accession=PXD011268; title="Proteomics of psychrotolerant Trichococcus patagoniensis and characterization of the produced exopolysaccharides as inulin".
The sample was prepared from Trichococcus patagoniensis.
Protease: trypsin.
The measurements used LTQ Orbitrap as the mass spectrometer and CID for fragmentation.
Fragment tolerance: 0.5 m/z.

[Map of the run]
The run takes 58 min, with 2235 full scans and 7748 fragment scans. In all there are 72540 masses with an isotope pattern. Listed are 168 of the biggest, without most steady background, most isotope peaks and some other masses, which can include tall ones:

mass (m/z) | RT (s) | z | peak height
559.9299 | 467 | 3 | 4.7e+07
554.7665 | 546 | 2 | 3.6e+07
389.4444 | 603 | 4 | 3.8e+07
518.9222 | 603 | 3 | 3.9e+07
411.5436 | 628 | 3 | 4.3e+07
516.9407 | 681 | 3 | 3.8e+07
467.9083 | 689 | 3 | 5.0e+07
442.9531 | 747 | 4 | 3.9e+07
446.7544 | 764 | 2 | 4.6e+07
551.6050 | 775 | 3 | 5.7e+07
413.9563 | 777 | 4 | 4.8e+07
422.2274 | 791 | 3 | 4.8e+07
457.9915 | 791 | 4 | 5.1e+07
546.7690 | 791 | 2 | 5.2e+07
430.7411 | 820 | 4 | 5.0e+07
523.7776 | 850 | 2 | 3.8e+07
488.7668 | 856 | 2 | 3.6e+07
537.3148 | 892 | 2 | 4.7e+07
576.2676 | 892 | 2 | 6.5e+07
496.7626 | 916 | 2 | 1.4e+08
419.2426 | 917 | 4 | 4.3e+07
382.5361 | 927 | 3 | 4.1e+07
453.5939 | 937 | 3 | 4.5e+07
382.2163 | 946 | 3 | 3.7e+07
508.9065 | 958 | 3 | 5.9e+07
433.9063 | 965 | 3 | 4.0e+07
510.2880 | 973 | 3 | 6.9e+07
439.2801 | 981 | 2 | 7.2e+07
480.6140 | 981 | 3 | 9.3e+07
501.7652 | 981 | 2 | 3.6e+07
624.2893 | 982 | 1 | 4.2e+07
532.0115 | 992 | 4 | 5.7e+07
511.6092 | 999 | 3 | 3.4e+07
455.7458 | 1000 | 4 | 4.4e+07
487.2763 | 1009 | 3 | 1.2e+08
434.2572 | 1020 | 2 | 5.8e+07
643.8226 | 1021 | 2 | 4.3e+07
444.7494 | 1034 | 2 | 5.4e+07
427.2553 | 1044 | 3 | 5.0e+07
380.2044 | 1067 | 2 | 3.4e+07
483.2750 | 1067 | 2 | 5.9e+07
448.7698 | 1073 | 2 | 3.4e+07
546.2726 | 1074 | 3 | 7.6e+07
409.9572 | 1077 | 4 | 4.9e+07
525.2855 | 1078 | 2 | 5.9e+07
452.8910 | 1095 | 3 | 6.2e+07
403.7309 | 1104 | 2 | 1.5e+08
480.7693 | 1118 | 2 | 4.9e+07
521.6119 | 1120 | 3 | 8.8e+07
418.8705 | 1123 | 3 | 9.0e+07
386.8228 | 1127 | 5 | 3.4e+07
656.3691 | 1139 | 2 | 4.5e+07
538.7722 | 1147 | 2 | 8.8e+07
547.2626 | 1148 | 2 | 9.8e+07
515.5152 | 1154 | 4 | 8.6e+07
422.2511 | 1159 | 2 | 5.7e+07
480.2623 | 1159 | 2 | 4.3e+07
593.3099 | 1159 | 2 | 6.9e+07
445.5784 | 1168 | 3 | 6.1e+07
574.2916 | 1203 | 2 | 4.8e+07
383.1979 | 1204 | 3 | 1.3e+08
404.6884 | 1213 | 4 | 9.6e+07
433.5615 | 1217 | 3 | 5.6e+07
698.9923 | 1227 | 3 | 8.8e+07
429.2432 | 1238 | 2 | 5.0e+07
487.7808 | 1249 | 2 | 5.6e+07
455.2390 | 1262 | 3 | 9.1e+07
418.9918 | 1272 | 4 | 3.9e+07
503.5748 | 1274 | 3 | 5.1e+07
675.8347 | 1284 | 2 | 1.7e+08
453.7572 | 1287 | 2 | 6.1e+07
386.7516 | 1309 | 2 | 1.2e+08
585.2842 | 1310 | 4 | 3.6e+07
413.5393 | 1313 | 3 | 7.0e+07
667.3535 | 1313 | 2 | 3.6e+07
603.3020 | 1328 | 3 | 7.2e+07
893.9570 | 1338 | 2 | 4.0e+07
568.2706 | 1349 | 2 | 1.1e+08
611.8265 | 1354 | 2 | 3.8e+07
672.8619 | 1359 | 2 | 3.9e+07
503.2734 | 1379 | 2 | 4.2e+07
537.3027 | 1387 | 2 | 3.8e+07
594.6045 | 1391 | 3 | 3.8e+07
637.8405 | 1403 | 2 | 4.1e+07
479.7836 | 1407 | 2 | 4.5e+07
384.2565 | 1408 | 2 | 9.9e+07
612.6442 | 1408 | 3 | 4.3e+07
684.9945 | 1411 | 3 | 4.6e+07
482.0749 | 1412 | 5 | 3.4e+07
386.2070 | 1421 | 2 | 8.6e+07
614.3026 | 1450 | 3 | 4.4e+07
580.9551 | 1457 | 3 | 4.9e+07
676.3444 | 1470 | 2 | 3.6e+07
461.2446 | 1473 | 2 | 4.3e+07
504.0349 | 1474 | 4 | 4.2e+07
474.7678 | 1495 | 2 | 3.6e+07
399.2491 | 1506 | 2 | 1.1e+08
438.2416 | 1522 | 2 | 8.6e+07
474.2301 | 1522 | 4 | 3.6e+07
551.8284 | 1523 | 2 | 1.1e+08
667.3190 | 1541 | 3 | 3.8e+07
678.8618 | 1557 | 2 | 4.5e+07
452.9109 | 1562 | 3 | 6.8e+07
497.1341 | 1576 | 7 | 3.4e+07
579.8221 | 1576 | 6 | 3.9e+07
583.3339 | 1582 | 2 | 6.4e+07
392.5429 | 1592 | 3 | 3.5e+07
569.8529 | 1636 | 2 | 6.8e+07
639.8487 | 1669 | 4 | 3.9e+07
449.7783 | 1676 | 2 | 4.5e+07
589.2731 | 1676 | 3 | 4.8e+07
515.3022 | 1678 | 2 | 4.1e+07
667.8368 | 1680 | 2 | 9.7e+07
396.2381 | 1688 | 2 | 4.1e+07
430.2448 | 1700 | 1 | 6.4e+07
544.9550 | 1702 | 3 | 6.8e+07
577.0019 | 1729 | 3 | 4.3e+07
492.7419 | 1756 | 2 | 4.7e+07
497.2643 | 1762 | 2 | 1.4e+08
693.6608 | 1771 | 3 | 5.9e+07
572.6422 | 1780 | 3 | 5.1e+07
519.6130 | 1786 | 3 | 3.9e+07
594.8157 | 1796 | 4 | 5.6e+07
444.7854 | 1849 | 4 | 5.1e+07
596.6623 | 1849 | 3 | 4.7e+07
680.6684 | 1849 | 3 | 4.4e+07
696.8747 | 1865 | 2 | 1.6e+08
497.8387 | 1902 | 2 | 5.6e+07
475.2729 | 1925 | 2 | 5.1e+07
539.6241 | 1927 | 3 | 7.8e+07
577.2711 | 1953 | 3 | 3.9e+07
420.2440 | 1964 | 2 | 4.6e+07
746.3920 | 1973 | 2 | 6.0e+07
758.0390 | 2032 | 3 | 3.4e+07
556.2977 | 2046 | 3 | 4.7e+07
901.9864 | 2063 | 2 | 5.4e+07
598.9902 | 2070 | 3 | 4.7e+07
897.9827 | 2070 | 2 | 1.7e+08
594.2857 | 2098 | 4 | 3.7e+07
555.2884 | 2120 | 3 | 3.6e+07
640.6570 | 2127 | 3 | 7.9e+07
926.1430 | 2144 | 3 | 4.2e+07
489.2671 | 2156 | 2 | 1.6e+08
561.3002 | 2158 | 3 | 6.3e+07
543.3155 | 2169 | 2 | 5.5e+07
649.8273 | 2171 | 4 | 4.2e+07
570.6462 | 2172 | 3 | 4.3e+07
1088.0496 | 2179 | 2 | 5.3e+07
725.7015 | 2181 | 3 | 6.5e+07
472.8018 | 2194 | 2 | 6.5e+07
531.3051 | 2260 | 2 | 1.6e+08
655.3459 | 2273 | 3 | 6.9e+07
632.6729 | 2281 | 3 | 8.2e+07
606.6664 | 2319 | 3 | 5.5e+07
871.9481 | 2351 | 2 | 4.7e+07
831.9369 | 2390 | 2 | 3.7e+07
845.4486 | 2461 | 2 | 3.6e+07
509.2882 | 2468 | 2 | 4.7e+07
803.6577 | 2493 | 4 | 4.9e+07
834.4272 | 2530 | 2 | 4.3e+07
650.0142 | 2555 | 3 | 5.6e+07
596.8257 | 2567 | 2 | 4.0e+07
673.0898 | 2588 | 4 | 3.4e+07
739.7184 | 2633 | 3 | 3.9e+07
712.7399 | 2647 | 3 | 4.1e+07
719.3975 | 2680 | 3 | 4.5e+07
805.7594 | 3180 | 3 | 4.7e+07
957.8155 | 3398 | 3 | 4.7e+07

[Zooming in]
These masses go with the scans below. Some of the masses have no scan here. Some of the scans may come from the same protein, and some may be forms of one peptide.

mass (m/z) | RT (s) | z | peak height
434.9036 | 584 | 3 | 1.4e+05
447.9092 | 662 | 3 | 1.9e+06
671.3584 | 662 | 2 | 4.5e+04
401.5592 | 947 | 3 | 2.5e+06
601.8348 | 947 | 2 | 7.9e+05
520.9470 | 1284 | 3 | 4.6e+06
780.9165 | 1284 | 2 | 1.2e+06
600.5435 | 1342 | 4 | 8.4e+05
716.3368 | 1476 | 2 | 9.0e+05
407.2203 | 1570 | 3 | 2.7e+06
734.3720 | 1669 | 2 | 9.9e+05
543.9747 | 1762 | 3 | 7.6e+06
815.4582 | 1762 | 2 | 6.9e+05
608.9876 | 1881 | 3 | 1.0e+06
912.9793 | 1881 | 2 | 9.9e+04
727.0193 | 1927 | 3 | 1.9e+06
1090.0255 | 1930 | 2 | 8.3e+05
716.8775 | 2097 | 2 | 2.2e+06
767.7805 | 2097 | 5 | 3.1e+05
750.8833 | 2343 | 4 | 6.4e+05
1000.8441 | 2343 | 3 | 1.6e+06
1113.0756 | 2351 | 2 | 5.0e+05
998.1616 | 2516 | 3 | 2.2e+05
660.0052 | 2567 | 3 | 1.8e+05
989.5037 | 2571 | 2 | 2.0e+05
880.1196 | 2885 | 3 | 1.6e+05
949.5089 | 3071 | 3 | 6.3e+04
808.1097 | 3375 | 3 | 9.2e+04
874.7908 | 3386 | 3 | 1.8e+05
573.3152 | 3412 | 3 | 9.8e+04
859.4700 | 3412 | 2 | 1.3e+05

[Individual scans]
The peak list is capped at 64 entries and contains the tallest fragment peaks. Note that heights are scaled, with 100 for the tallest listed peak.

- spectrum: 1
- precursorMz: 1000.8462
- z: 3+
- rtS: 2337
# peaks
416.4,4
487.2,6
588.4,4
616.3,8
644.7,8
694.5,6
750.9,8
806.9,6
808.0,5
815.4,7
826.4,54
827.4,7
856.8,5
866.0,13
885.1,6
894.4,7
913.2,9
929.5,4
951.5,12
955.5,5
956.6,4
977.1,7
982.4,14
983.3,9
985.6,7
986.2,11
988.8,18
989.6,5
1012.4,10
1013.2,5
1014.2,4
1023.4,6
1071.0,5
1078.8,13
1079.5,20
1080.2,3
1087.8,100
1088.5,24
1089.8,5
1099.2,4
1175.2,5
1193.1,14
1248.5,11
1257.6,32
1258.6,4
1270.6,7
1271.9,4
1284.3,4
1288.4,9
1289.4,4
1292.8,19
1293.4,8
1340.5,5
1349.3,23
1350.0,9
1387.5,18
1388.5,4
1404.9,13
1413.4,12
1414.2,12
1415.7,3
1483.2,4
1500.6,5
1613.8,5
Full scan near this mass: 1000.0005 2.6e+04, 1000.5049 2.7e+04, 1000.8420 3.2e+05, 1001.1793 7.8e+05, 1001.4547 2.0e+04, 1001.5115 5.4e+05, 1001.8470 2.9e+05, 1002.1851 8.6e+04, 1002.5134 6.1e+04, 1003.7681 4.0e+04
Best candidate: NINDYRDGQVLVLETGNSGEPLEALQR (prob. 99%)
From: Ribonuclease J (rnj, A0A2T5IRE2)
Interpreted peaks: 487.2 y4, 616.3 y5, 826.4 y7, 955.5 y8, 1012.4 y9, 1613.8 y15, 913.2 y17++, 588.4 b10++, 1288.4 b11, 644.7 b11++, 1387.5 b12, 815.4 b14++, 866.0 b15++, 894.4 b16++, 951.5 b17++, 1023.4 b19++, 1087.8 b20++, 1193.1 b22++, 1257.6 b23++, 1292.8 b24++, 1413.4 b26++, 1078.8 b20-H2O++, 1248.5 b23-H2O++, 986.2 b18-H2O++ or b18-NH3++, 827.4 y7 isotope, 1013.2 y9 isotope, 1289.4 b11 isotope, 1388.5 b12 isotope

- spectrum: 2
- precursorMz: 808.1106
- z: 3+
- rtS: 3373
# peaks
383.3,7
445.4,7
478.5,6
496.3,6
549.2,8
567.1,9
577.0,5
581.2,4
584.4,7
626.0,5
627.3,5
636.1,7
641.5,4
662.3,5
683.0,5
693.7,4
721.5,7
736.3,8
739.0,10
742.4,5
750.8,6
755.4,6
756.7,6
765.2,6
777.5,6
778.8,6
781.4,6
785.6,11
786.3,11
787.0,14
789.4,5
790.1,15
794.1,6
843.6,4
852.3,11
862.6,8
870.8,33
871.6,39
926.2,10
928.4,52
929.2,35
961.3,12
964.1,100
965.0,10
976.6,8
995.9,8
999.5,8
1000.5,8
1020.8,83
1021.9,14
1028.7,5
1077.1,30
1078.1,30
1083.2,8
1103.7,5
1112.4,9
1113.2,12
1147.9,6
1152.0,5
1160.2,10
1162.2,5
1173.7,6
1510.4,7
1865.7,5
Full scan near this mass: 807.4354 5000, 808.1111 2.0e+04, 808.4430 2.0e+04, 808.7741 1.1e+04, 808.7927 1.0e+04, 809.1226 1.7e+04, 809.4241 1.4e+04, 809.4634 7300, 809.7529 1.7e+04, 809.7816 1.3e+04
Best candidate: no peptide assigned

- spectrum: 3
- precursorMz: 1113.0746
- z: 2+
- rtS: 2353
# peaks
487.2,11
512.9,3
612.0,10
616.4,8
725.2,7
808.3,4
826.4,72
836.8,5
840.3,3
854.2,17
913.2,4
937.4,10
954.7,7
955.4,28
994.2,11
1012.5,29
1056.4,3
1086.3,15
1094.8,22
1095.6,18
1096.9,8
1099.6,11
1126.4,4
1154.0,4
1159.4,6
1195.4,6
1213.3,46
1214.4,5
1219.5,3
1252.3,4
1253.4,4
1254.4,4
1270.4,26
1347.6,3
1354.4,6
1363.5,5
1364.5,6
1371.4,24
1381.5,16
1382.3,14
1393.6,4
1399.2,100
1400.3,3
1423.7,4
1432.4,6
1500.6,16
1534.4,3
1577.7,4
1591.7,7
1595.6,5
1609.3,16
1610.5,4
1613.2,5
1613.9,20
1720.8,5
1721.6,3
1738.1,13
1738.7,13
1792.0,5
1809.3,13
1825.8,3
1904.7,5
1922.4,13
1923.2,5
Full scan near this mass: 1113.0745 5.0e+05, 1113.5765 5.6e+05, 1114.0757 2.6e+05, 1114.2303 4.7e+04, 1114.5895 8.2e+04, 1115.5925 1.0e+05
Relative to scan 1, this peptide measures about 775.38 Da lighter. Recurring here: scan 1's y4, y5, y7 and y15. Moved by the same mass: that scan's b12 to 612.0 (b6 here).
Best candidate: DGQVLVLETGNSGEPLEALQR (prob. 99%)
From: Ribonuclease J (rnj, A0A2T5IRE2)
Interpreted peaks: 487.2 y4, 616.4 y5, 826.4 y7, 1099.6 y10, 1371.4 y13, 1500.6 y14, 1613.9 y15, 1825.8 y17, 612.0 b6, 725.2 b7, 854.2 b8, 1126.4 b11, 1399.2 b14, 1738.7 b17, 808.3 y7-H2O, 1354.4 y13-NH3, 1595.6 y15-H2O, 1381.5 b14-H2O, 1591.7 b16-H2O, 1720.8 b17-H2O, 1904.7 b19-H2O, 937.4 b9-H2O or y8-H2O, 955.4 b9 or y8, 994.2 b10-H2O or y9-H2O, 1012.5 y9 or b10, 1213.3 y11 or b12, 1270.4 b13 or y12, 1400.3 b14 isotope

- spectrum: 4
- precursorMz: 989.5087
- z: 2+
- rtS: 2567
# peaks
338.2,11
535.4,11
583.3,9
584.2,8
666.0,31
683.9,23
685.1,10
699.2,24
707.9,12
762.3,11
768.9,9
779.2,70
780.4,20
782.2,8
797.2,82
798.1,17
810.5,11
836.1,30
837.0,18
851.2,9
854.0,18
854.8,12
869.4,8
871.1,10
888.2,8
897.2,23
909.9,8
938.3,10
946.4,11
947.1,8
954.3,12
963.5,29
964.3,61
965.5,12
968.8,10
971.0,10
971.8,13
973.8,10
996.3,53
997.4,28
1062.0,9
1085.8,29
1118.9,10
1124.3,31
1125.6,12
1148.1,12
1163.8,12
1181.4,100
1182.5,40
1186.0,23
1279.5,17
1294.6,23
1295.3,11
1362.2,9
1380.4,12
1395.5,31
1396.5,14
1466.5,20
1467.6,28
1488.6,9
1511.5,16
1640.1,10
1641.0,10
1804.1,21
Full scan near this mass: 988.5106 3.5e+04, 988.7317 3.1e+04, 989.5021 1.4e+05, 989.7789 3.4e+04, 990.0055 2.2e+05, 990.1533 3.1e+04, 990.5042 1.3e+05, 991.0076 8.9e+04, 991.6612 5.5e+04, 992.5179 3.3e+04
Best candidate: LGDLIATLGQPAETMEYR (prob. 99%)
From: Phosphomannomutase (C8U37_10129, A0A2T5IQT0)
Interpreted peaks: 338.2 y2, 699.2 y5, 996.3 y8, 1124.3 y9, 1181.4 y10, 1294.6 y11, 1395.5 y12, 1466.5 y13, 583.3 b6, 797.2 b8, 1279.5 b13, 1380.4 b14, 1511.5 b15, 779.2 b8-H2O, 964.3 b10-H2O, 780.4 b8-H2O isotope, 798.1 b8 isotope, 965.5 b10-H2O isotope, 997.4 y8 isotope, 1182.5 y10 isotope, 1396.5 y12 isotope

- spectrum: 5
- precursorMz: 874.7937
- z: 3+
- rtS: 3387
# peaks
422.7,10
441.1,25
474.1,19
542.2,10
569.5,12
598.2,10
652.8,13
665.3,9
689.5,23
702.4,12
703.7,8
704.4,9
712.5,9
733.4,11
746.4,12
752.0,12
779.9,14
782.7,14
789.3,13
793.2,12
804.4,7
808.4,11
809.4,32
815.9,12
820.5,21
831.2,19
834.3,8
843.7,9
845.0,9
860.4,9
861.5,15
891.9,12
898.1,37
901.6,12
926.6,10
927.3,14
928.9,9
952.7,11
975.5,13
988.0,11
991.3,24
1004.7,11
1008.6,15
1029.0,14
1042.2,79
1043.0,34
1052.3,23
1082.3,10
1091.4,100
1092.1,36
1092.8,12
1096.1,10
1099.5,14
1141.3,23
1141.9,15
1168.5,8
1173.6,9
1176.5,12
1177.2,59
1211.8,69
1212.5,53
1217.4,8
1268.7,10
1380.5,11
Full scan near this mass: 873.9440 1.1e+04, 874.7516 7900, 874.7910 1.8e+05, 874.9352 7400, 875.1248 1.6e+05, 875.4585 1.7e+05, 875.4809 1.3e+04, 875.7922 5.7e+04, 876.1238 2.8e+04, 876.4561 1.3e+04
Best candidate: AQAAVVTEMDLLSTYAADLQDKIR (prob. 90%)
From: Phosphomannomutase (C8U37_10129, A0A2T5IQT0)
Interpreted peaks: 1380.5 y12, 804.4 y14++, 861.5 y15++, 927.3 y16++, 1042.2 y18++, 1091.4 y19++, 1141.3 y20++, 1176.5 y21++, 1211.8 y22++, 441.1 b5, 901.6 b9, 665.3 b13++

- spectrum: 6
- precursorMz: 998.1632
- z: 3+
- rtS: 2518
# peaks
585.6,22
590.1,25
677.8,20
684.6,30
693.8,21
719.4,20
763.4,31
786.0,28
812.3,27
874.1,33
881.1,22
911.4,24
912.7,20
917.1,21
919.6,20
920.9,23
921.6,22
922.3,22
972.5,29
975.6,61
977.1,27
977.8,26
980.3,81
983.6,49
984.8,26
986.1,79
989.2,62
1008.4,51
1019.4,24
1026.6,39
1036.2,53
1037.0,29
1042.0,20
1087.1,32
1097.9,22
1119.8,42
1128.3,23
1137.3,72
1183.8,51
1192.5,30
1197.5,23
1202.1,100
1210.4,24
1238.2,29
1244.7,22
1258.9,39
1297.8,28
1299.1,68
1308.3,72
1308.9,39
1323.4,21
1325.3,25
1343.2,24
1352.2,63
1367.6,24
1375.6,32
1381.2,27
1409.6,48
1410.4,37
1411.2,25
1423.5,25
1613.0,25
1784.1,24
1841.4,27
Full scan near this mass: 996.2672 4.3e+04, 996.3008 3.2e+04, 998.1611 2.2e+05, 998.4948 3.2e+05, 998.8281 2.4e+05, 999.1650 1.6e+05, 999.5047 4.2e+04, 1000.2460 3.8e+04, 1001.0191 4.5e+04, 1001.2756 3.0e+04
Best candidate: ITDIGEGKVLALLSDSGDAESTTENVSDR (prob. 99%)
From: Ribonuclease J (rnj, A0A2T5IRE2)
Interpreted peaks: 590.1 y5, 719.4 y6, 1008.4 y9, 1137.3 y10, 1323.4 y12, 1026.6 b10, 763.4 b15++, 1613.0 b16, 1087.1 b22++, 1202.1 b24++, 1258.9 b25++, 1308.3 b26++, 1352.2 b27++, 1409.6 b28++, 1238.2 y24-H2O++, 919.6 b19-H2O++, 1343.2 b27-H2O++

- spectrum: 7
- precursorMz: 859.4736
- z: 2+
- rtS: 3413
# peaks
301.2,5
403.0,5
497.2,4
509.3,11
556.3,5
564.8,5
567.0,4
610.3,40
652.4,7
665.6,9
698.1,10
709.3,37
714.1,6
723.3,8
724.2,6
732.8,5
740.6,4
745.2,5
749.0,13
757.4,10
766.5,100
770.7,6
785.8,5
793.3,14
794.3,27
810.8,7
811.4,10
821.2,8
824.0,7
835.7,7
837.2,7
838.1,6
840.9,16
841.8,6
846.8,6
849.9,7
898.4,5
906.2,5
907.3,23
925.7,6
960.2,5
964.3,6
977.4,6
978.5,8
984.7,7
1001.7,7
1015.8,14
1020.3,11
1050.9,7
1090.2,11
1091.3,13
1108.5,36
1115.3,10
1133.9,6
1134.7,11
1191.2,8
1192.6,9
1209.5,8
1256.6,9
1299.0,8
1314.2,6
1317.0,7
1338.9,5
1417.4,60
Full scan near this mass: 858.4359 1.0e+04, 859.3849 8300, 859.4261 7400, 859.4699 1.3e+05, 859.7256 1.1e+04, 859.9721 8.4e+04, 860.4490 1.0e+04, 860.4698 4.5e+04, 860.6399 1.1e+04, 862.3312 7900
Best candidate: SVNPWNILAITFTNK (prob. 99%)
From: ATP-dependent DNA helicase (C8U37_10698, A0A2T5IMH2)
Interpreted peaks: 509.3 y4, 610.3 y5, 723.3 y6, 794.3 y7, 1020.3 y9, 1134.7 y10, 1417.4 y12, 709.3 y12++, 766.5 y13++, 698.1 b6, 811.4 b7, 1108.5 b10, 1209.5 b11, 757.4 y13-H2O++, 567.0 b5-NH3, 793.3 b7-H2O, 977.4 b9-H2O, 978.5 b9-NH3, 1091.3 b10-NH3, 1192.6 b11-NH3, 556.3 a5, 907.3 y8 or b8-NH3

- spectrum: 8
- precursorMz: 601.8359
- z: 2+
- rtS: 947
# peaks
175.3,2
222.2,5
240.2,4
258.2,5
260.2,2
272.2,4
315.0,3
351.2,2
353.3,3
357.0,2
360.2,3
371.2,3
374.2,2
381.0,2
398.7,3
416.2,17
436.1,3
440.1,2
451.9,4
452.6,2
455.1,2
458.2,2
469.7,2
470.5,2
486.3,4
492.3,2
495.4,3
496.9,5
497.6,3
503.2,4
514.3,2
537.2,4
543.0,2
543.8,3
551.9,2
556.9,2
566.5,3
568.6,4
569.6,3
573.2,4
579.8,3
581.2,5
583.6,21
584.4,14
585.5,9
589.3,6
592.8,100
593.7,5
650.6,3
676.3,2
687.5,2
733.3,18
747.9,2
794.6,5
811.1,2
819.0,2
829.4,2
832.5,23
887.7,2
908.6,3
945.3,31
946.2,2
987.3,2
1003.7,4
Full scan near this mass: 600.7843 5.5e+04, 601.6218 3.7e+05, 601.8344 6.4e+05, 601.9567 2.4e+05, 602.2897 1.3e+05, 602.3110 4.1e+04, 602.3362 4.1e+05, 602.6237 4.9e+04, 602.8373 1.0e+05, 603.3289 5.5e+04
Best candidate: EKLVETENLK (prob. 99%)
From: Serine--tRNA ligase (serS, A0A2T5IIC9)
Interpreted peaks: 260.2 y2, 374.2 y3, 503.2 y4, 733.3 y6, 832.5 y7, 945.3 y8, 258.2 b2, 371.2 b3, 829.4 b7, 357.0 y3-NH3, 486.3 y4-NH3, 240.2 b2-H2O, 353.3 b3-H2O, 581.2 b5-H2O, 592.8 precursor-H2O++, 946.2 y8 isotope

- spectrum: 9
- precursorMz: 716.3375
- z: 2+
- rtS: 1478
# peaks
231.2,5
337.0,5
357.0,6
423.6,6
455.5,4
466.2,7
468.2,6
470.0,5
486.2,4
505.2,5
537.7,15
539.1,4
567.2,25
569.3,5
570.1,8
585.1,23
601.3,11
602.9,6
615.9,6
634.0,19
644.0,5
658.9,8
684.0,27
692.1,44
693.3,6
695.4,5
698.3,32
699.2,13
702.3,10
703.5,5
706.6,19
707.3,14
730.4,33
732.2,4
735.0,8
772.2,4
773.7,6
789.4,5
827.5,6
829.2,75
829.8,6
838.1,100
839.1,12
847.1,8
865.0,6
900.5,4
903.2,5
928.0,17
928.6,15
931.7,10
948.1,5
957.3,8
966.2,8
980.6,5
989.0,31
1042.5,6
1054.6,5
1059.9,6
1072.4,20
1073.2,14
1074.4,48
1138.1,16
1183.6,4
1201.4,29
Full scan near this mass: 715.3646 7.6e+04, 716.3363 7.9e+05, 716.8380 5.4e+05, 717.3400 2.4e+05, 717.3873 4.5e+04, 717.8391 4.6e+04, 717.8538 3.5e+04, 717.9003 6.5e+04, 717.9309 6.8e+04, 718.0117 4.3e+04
Best candidate: TEEGSVVYTGDFK (prob. 99%)
From: Ribonuclease J (rnj, A0A2T5IRE2)
Interpreted peaks: 466.2 y4, 567.2 y5, 730.4 y6, 829.2 y7, 928.6 y8, 1072.4 y10, 1201.4 y11, 601.3 y11++, 231.2 b2, 702.3 b7, 966.2 b9, 1138.1 b11, 1183.6 y11-H2O, 486.2 b5-H2O, 585.1 b6-H2O, 684.0 b7-H2O, 847.1 b8-H2O, 707.3 precursor-H2O++, 1073.2 y10 isotope

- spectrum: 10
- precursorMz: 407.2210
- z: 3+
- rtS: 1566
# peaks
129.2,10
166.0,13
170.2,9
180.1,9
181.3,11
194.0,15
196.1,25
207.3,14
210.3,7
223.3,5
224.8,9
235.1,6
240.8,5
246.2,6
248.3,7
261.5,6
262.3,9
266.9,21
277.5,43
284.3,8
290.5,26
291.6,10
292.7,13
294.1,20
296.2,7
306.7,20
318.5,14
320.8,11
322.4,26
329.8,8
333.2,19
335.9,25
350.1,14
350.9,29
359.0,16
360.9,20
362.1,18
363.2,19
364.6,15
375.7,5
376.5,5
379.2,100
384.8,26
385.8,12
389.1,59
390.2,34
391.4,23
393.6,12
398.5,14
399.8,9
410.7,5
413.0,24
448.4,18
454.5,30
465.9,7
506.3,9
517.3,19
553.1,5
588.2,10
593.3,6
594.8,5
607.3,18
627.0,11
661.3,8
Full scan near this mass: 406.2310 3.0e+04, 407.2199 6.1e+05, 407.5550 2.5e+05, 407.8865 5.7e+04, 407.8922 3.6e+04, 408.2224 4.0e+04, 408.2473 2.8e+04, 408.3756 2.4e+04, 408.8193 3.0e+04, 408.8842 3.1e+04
Best candidate: unknown

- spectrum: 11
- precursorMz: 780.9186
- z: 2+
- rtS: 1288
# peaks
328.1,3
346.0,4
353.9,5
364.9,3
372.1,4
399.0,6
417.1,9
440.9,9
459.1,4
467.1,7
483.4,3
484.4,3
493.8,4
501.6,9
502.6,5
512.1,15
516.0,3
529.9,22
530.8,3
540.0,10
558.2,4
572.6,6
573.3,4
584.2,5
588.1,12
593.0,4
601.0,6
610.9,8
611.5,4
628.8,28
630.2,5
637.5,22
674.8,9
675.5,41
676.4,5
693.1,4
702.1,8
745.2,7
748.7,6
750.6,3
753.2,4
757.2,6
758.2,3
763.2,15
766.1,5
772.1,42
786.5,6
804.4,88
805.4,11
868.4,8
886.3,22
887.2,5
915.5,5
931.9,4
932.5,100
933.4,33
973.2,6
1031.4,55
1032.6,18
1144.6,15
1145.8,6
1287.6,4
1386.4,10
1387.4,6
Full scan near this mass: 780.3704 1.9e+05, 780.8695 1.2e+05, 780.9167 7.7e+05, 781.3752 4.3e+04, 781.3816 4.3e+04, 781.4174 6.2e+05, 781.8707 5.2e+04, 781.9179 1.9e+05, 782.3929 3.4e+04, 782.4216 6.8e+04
Best candidate: ASEELVKESSNIVR (prob. 99%)
From: Ribonuclease J (rnj, A0A2T5IRE2)
Interpreted peaks: 588.1 y5, 675.5 y6, 804.4 y7, 932.5 y8, 1031.4 y9, 1144.6 y10, 637.5 y11++, 417.1 b4, 529.9 b5, 757.2 b7, 886.3 b8, 1287.6 b12, 786.5 y7-H2O, 915.5 y8-NH3, 399.0 b4-H2O, 512.1 b5-H2O, 868.4 b8-H2O, 772.1 precursor-H2O++, 530.8 b5 isotope, 676.4 y6 isotope, 758.2 b7 isotope, 805.4 y7 isotope, 887.2 b8 isotope, 933.4 y8 isotope, 1032.6 y9 isotope, 1145.8 y10 isotope

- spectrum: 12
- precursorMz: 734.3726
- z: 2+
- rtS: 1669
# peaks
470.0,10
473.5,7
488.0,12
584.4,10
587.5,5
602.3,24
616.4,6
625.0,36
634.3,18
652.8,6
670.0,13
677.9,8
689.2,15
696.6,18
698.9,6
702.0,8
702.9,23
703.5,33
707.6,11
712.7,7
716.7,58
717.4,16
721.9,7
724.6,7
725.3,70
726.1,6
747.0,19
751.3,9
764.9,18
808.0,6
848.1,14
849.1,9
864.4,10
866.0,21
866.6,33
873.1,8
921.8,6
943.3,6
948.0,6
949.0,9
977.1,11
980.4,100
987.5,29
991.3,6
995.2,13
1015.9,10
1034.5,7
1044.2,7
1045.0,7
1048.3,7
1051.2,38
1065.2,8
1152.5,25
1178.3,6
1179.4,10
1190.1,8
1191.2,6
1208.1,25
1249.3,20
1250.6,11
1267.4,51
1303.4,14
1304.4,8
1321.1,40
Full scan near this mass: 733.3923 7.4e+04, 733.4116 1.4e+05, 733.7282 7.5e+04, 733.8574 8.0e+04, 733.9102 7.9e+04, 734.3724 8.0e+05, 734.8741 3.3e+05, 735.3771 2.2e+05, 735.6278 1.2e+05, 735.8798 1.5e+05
Best candidate: SLDTANYTENVLK (prob. 99%)
From: Oligopeptide transport system substrate-binding protein (C8U37_11057, A0A2T5IJY6)
Interpreted peaks: 602.3 y5, 703.5 y6, 866.6 y7, 980.4 y8, 1051.2 y9, 1152.5 y10, 1267.4 y11, 634.3 y11++, 488.0 b5, 995.2 b9, 1034.5 y9-NH3, 470.0 b5-H2O, 1303.4 b12-H2O, 725.3 precursor-H2O++, 1304.4 b12-H2O isotope

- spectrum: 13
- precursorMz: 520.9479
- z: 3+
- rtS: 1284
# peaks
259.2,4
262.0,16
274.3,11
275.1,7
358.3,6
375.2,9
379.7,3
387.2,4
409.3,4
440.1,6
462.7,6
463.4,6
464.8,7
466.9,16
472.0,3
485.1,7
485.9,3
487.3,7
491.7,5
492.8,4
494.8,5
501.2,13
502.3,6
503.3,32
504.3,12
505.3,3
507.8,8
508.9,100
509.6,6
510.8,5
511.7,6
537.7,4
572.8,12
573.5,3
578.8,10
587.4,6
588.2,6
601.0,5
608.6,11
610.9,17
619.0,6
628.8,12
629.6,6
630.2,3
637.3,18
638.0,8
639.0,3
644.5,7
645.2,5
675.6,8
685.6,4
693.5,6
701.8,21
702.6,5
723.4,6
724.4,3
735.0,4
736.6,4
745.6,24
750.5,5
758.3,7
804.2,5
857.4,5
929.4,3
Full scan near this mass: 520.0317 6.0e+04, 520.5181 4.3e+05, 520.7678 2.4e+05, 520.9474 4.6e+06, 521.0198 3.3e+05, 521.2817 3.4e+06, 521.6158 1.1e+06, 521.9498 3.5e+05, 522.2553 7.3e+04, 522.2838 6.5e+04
Best candidate: ASEELVKESSNIVR (prob. 99%)
From: Ribonuclease J (rnj, A0A2T5IRE2)
Interpreted peaks: 274.3 y2, 387.2 y3, 501.2 y4, 675.6 y6, 466.9 y8++, 572.8 y10++, 637.3 y11++, 701.8 y12++, 745.6 y13++, 578.8 b11-H2O++

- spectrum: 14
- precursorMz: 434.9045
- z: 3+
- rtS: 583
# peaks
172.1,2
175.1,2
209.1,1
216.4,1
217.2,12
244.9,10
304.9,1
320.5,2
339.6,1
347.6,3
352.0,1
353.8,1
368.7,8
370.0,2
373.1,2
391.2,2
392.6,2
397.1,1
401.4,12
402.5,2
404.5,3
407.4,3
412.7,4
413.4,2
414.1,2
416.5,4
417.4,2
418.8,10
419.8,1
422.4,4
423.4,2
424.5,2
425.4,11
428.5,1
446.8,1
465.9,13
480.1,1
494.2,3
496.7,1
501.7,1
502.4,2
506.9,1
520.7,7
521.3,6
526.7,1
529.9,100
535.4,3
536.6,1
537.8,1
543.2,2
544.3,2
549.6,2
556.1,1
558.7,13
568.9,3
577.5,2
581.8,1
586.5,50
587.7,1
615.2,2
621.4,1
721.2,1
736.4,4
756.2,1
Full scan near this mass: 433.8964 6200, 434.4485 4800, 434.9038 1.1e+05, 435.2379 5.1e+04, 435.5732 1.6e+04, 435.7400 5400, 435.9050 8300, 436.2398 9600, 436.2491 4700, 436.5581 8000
Best candidate: MLQEVRENKR (prob. 99%)
From: ATP-dependent DNA helicase (C8U37_10698, A0A2T5IMH2)
Interpreted peaks: 401.4 y6++, 465.9 y7++, 529.9 y8++, 586.5 y9++, 244.9 b2, 502.4 b4, 217.2 a2

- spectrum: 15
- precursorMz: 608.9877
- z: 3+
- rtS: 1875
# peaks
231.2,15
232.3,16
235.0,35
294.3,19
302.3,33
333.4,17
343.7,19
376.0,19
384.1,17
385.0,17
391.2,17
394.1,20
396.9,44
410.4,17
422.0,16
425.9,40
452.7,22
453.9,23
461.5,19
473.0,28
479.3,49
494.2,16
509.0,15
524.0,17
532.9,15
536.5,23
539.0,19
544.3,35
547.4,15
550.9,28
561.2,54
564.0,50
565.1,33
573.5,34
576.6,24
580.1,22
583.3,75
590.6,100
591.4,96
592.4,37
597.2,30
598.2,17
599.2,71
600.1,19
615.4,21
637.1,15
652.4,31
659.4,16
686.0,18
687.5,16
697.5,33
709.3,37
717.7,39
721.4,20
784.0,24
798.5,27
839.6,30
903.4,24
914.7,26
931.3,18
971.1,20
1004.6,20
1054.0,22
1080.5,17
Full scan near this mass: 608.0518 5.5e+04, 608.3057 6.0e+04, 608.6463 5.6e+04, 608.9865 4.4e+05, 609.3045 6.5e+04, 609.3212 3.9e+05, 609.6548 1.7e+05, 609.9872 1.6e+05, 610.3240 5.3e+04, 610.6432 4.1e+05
Best candidate: MQAAHAQLANEVGIPFK (prob. 98%)
From: Ribonuclease J (rnj, A0A2T5IRE2)
Interpreted peaks: 294.3 y2, 391.2 y3, 561.2 y5, 903.4 y8, 544.3 y10++, 583.3 b11++, 717.7 b14++, 384.1 b4-H2O, 452.7 y8++ or b9-H2O++

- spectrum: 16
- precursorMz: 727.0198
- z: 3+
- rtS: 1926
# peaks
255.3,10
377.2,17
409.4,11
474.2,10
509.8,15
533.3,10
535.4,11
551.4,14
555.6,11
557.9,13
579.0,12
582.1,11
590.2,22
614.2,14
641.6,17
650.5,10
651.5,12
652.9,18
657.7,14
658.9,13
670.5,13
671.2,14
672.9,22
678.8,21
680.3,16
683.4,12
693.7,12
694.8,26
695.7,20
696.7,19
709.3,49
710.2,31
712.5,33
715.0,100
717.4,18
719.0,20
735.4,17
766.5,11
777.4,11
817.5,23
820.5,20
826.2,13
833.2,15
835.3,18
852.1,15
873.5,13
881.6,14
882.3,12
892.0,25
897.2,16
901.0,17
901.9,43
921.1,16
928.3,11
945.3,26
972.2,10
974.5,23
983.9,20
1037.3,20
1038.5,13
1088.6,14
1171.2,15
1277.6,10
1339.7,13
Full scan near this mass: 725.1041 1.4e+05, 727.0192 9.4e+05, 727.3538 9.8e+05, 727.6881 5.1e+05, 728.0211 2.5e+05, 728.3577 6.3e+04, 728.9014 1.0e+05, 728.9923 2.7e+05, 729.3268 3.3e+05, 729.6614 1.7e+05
Against scan 6, the neutral mass is about 813.43 Da lighter. Shared peaks include scan 6's y5. Moved by the same mass, divided by the ion's charge: that scan's b22++ to 680.3 (b14++ here), b26++ to 901.9 (b18++ here).
Best candidate: VLALLSDSGDAESTTENVSDR (prob. 99%)
From: Ribonuclease J (rnj, A0A2T5IRE2)
Interpreted peaks: 377.2 y3, 590.2 y5, 820.5 y7, 835.3 y16++, 892.0 y17++, 983.9 y19++, 712.5 b7, 680.3 b14++, 901.9 b18++

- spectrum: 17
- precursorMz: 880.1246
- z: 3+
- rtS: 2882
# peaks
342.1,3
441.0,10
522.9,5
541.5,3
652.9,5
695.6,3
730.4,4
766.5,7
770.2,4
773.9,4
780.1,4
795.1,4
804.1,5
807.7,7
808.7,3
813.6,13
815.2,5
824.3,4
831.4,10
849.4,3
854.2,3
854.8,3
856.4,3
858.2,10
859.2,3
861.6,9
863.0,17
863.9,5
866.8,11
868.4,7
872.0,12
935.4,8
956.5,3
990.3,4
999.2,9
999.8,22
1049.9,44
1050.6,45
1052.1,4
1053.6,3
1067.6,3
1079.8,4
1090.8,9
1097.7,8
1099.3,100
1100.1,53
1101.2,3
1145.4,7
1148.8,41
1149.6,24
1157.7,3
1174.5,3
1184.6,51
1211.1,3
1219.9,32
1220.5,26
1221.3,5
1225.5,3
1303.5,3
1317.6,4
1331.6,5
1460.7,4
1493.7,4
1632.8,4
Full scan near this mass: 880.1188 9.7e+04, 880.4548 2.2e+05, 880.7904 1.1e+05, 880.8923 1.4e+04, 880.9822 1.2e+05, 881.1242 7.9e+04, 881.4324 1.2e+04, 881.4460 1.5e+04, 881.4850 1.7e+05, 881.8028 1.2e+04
Compared with scan 5, this peptide measures about 15.99 Da heavier. Recurring here: scan 5's b5, y14++ and y15++. Shifted by that mass, divided by the ion's charge: that scan's y18++ to 1049.9, y19++ to 1099.3, y20++ to 1148.8, y21++ to 1184.6, y22++ to 1219.9.
Best candidate: AQAAVVTEM[Oxidation]DLLSTYAADLQDKIR (prob. 90%)
From: Phosphomannomutase (C8U37_10129, A0A2T5IQT0)
Interpreted peaks: 1493.7 y13, 804.1 y14++, 861.6 y15++, 999.8 y17++, 1049.9 y18++, 1099.3 y19++, 1148.8 y20++, 1184.6 y21++, 1219.9 y22++, 342.1 b4, 441.0 b5, 1145.4 b11, 1090.8 y19-H2O++

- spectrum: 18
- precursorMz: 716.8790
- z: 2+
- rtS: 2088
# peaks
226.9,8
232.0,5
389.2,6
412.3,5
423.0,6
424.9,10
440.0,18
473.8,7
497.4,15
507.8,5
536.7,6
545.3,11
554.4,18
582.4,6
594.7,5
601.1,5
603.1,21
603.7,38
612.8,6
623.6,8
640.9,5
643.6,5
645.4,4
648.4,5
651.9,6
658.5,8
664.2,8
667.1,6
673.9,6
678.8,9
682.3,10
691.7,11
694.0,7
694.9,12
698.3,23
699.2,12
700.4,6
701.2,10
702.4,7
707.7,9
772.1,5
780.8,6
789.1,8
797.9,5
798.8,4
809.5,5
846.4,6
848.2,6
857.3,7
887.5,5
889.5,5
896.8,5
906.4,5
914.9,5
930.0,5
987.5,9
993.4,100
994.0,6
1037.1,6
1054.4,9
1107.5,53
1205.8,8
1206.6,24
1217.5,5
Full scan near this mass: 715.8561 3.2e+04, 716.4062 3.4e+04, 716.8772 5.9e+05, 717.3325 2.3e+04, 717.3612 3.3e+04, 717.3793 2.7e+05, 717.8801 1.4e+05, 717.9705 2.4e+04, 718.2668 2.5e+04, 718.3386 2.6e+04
Best candidate: LIVNPSDDLSFGR (prob. 99%)
From: ATP-dependent DNA helicase (C8U37_10698, A0A2T5IMH2)
Interpreted peaks: 232.0 y2, 993.4 y9, 497.4 y9++, 1107.5 y10, 554.4 y10++, 1206.6 y11, 603.7 y11++, 226.9 b2, 1054.4 b10, 545.3 y10-H2O++, 423.0 b4-NH3, 412.3 a4, 440.0 b4 or y8-H2O++, 707.7 precursor-H2O++

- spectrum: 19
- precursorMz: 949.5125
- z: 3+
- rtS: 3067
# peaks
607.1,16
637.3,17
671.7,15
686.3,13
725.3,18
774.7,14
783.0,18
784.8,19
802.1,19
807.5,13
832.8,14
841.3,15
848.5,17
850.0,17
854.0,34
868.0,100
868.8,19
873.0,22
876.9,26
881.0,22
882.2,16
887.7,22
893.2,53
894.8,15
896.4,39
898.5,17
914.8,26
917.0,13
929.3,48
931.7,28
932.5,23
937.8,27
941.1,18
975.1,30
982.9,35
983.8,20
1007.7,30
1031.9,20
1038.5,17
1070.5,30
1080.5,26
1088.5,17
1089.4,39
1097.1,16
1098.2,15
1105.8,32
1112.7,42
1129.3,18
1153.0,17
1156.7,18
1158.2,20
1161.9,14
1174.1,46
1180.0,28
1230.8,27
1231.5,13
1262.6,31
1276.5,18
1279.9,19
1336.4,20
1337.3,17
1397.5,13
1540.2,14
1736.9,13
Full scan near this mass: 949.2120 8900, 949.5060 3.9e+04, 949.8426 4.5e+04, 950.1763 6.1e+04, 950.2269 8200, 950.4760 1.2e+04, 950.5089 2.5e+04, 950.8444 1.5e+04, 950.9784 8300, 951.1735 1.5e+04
Best candidate: MHMTGQVPAGNVLIDGIGVGDIGNIVLR (prob. 90%)
From: Ribonuclease J (rnj, A0A2T5IRE2)
Interpreted peaks: 1112.7 y11, 982.9 y20++, 686.3 b6, 725.3 b14++, 783.0 b15++, 868.0 b17++, 896.4 b18++, 1088.5 b22++, 1230.8 b25++, 1031.9 y21++ or b21++, 1174.1 b24++ or y24++

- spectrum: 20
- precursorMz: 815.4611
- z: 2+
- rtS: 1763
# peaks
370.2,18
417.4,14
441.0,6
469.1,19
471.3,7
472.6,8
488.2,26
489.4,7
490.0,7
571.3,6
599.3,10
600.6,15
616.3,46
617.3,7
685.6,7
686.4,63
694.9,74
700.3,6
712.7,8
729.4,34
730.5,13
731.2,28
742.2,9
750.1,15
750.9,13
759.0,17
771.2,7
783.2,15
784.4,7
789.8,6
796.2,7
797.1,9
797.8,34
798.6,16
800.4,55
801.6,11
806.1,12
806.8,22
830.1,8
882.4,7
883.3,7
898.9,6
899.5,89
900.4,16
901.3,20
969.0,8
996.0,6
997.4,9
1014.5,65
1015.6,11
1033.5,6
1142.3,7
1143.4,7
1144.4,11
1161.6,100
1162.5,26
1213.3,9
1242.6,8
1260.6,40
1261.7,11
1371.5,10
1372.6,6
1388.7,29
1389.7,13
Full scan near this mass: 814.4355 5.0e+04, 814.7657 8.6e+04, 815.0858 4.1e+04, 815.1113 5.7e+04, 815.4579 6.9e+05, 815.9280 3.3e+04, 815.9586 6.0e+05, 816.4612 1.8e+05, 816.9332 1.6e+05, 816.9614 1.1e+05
Best candidate: IQQVFDVALQANRK (prob. 99%)
From: Ribonuclease J (rnj, A0A2T5IRE2)
Interpreted peaks: 417.4 y3, 488.2 y4, 729.4 y6, 800.4 y7, 899.5 y8, 1014.5 y9, 1161.6 y10, 1260.6 y11, 1388.7 y12, 694.9 y12++, 759.0 y13++, 370.2 b3, 469.1 b4, 731.2 b6, 901.3 b8, 471.3 y4-NH3, 882.4 y8-NH3, 1143.4 y10-H2O, 1242.6 y11-H2O, 599.3 b5-NH3 or y5-NH3, 616.3 y5 or b5, 489.4 y4 isotope, 730.5 y6 isotope, 801.6 y7 isotope, 900.4 y8 isotope, 1015.6 y9 isotope, 1162.5 y10 isotope, 1261.7 y11 isotope, 1389.7 y12 isotope

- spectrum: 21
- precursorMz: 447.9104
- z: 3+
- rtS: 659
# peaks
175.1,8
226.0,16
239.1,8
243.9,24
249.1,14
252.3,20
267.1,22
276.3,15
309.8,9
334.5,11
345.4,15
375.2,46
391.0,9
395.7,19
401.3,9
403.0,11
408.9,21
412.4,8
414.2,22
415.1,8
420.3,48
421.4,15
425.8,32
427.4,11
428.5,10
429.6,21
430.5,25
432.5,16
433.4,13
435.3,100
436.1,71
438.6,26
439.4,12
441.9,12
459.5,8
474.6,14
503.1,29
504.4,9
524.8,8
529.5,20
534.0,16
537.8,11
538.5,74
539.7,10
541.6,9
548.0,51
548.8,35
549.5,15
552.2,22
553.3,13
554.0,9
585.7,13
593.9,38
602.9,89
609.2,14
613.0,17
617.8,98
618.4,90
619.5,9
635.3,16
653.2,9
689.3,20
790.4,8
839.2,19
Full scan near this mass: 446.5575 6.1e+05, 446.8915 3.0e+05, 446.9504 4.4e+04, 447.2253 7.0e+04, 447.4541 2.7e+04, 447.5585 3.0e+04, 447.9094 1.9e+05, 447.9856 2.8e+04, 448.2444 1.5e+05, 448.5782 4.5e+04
Best candidate: HEATLTADKVTR (prob. 99%)
From: Phosphomannomutase (C8U37_10129, A0A2T5IQT0)
Interpreted peaks: 175.1 y1, 375.2 y3, 252.3 y4++, 618.4 y5, 309.8 y5++, 689.3 y6, 345.4 y6++, 790.4 y7, 395.7 y7++, 538.5 y10++, 602.9 y11++, 267.1 b2, 552.2 b5, 420.3 b8++, 534.0 b10++, 249.1 b2-H2O, 635.3 b6-H2O, 524.8 b10-H2O++, 239.1 a2, 619.5 y5 isotope

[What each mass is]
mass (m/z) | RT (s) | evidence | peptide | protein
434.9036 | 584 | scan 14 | MLQEVRENKR | ATP-dependent DNA helicase (A0A2T5IMH2)
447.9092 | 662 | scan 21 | HEATLTADKVTR | Phosphomannomutase (A0A2T5IQT0)
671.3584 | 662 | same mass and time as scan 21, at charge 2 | HEATLTADKVTR | Phosphomannomutase (A0A2T5IQT0)
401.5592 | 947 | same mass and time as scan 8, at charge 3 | EKLVETENLK | serS
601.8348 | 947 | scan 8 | EKLVETENLK | serS
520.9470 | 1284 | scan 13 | ASEELVKESSNIVR | rnj
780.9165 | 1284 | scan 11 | ASEELVKESSNIVR | rnj
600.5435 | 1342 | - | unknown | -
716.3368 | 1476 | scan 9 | TEEGSVVYTGDFK | rnj
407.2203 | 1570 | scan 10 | unknown | -
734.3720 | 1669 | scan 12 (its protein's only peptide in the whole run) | SLDTANYTENVLK | Oligopeptide transport system substrate-binding protein (A0A2T5IJY6) (rests on one peptide)
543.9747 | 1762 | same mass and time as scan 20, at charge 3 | IQQVFDVALQANRK | rnj
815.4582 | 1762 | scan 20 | IQQVFDVALQANRK | rnj
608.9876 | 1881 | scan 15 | MQAAHAQLANEVGIPFK | rnj
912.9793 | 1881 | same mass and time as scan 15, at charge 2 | MQAAHAQLANEVGIPFK | rnj
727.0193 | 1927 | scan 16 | VLALLSDSGDAESTTENVSDR | rnj
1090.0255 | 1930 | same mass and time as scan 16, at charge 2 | VLALLSDSGDAESTTENVSDR | rnj
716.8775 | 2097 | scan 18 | LIVNPSDDLSFGR | ATP-dependent DNA helicase (A0A2T5IMH2)
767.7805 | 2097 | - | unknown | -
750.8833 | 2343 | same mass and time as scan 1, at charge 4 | NINDYRDGQVLVLETGNSGEPLEALQR | rnj
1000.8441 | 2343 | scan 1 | NINDYRDGQVLVLETGNSGEPLEALQR | rnj
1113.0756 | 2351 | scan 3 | DGQVLVLETGNSGEPLEALQR | rnj
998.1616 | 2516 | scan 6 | ITDIGEGKVLALLSDSGDAESTTENVSDR | rnj
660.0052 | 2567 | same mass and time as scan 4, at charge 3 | LGDLIATLGQPAETMEYR | Phosphomannomutase (A0A2T5IQT0)
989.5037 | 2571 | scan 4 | LGDLIATLGQPAETMEYR | Phosphomannomutase (A0A2T5IQT0)
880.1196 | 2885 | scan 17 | AQAAVVTEM[Oxidation]DLLSTYAADLQDKIR | Phosphomannomutase (A0A2T5IQT0)
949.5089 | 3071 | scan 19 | MHMTGQVPAGNVLIDGIGVGDIGNIVLR | rnj
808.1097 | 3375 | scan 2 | unknown | -
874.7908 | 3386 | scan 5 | AQAAVVTEMDLLSTYAADLQDKIR | Phosphomannomutase (A0A2T5IQT0)
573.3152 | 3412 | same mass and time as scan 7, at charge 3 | SVNPWNILAITFTNK | ATP-dependent DNA helicase (A0A2T5IMH2)
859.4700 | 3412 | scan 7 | SVNPWNILAITFTNK | ATP-dependent DNA helicase (A0A2T5IMH2)

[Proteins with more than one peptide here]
- Scans 1, 3, 6, 9, 11, 13, 15, 16, 19 and 20: 9 peptides of Ribonuclease J (rnj, A0A2T5IRE2). These scans cover residues 150-162, 178-206, 235-248, 282-308, 392-408, 426-453 and 493-506 of its 559 residues.
- Scans 4, 5, 17 and 21: 3 peptides of Phosphomannomutase (C8U37_10129, A0A2T5IQT0). These scans cover residues 26-37, 162-185 and 396-413 of its 511 residues.
- Scans 7, 14 and 18: 3 peptides of ATP-dependent DNA helicase (C8U37_10698, A0A2T5IMH2). These scans cover residues 52-66, 339-348 and 400-412 of its 757 residues.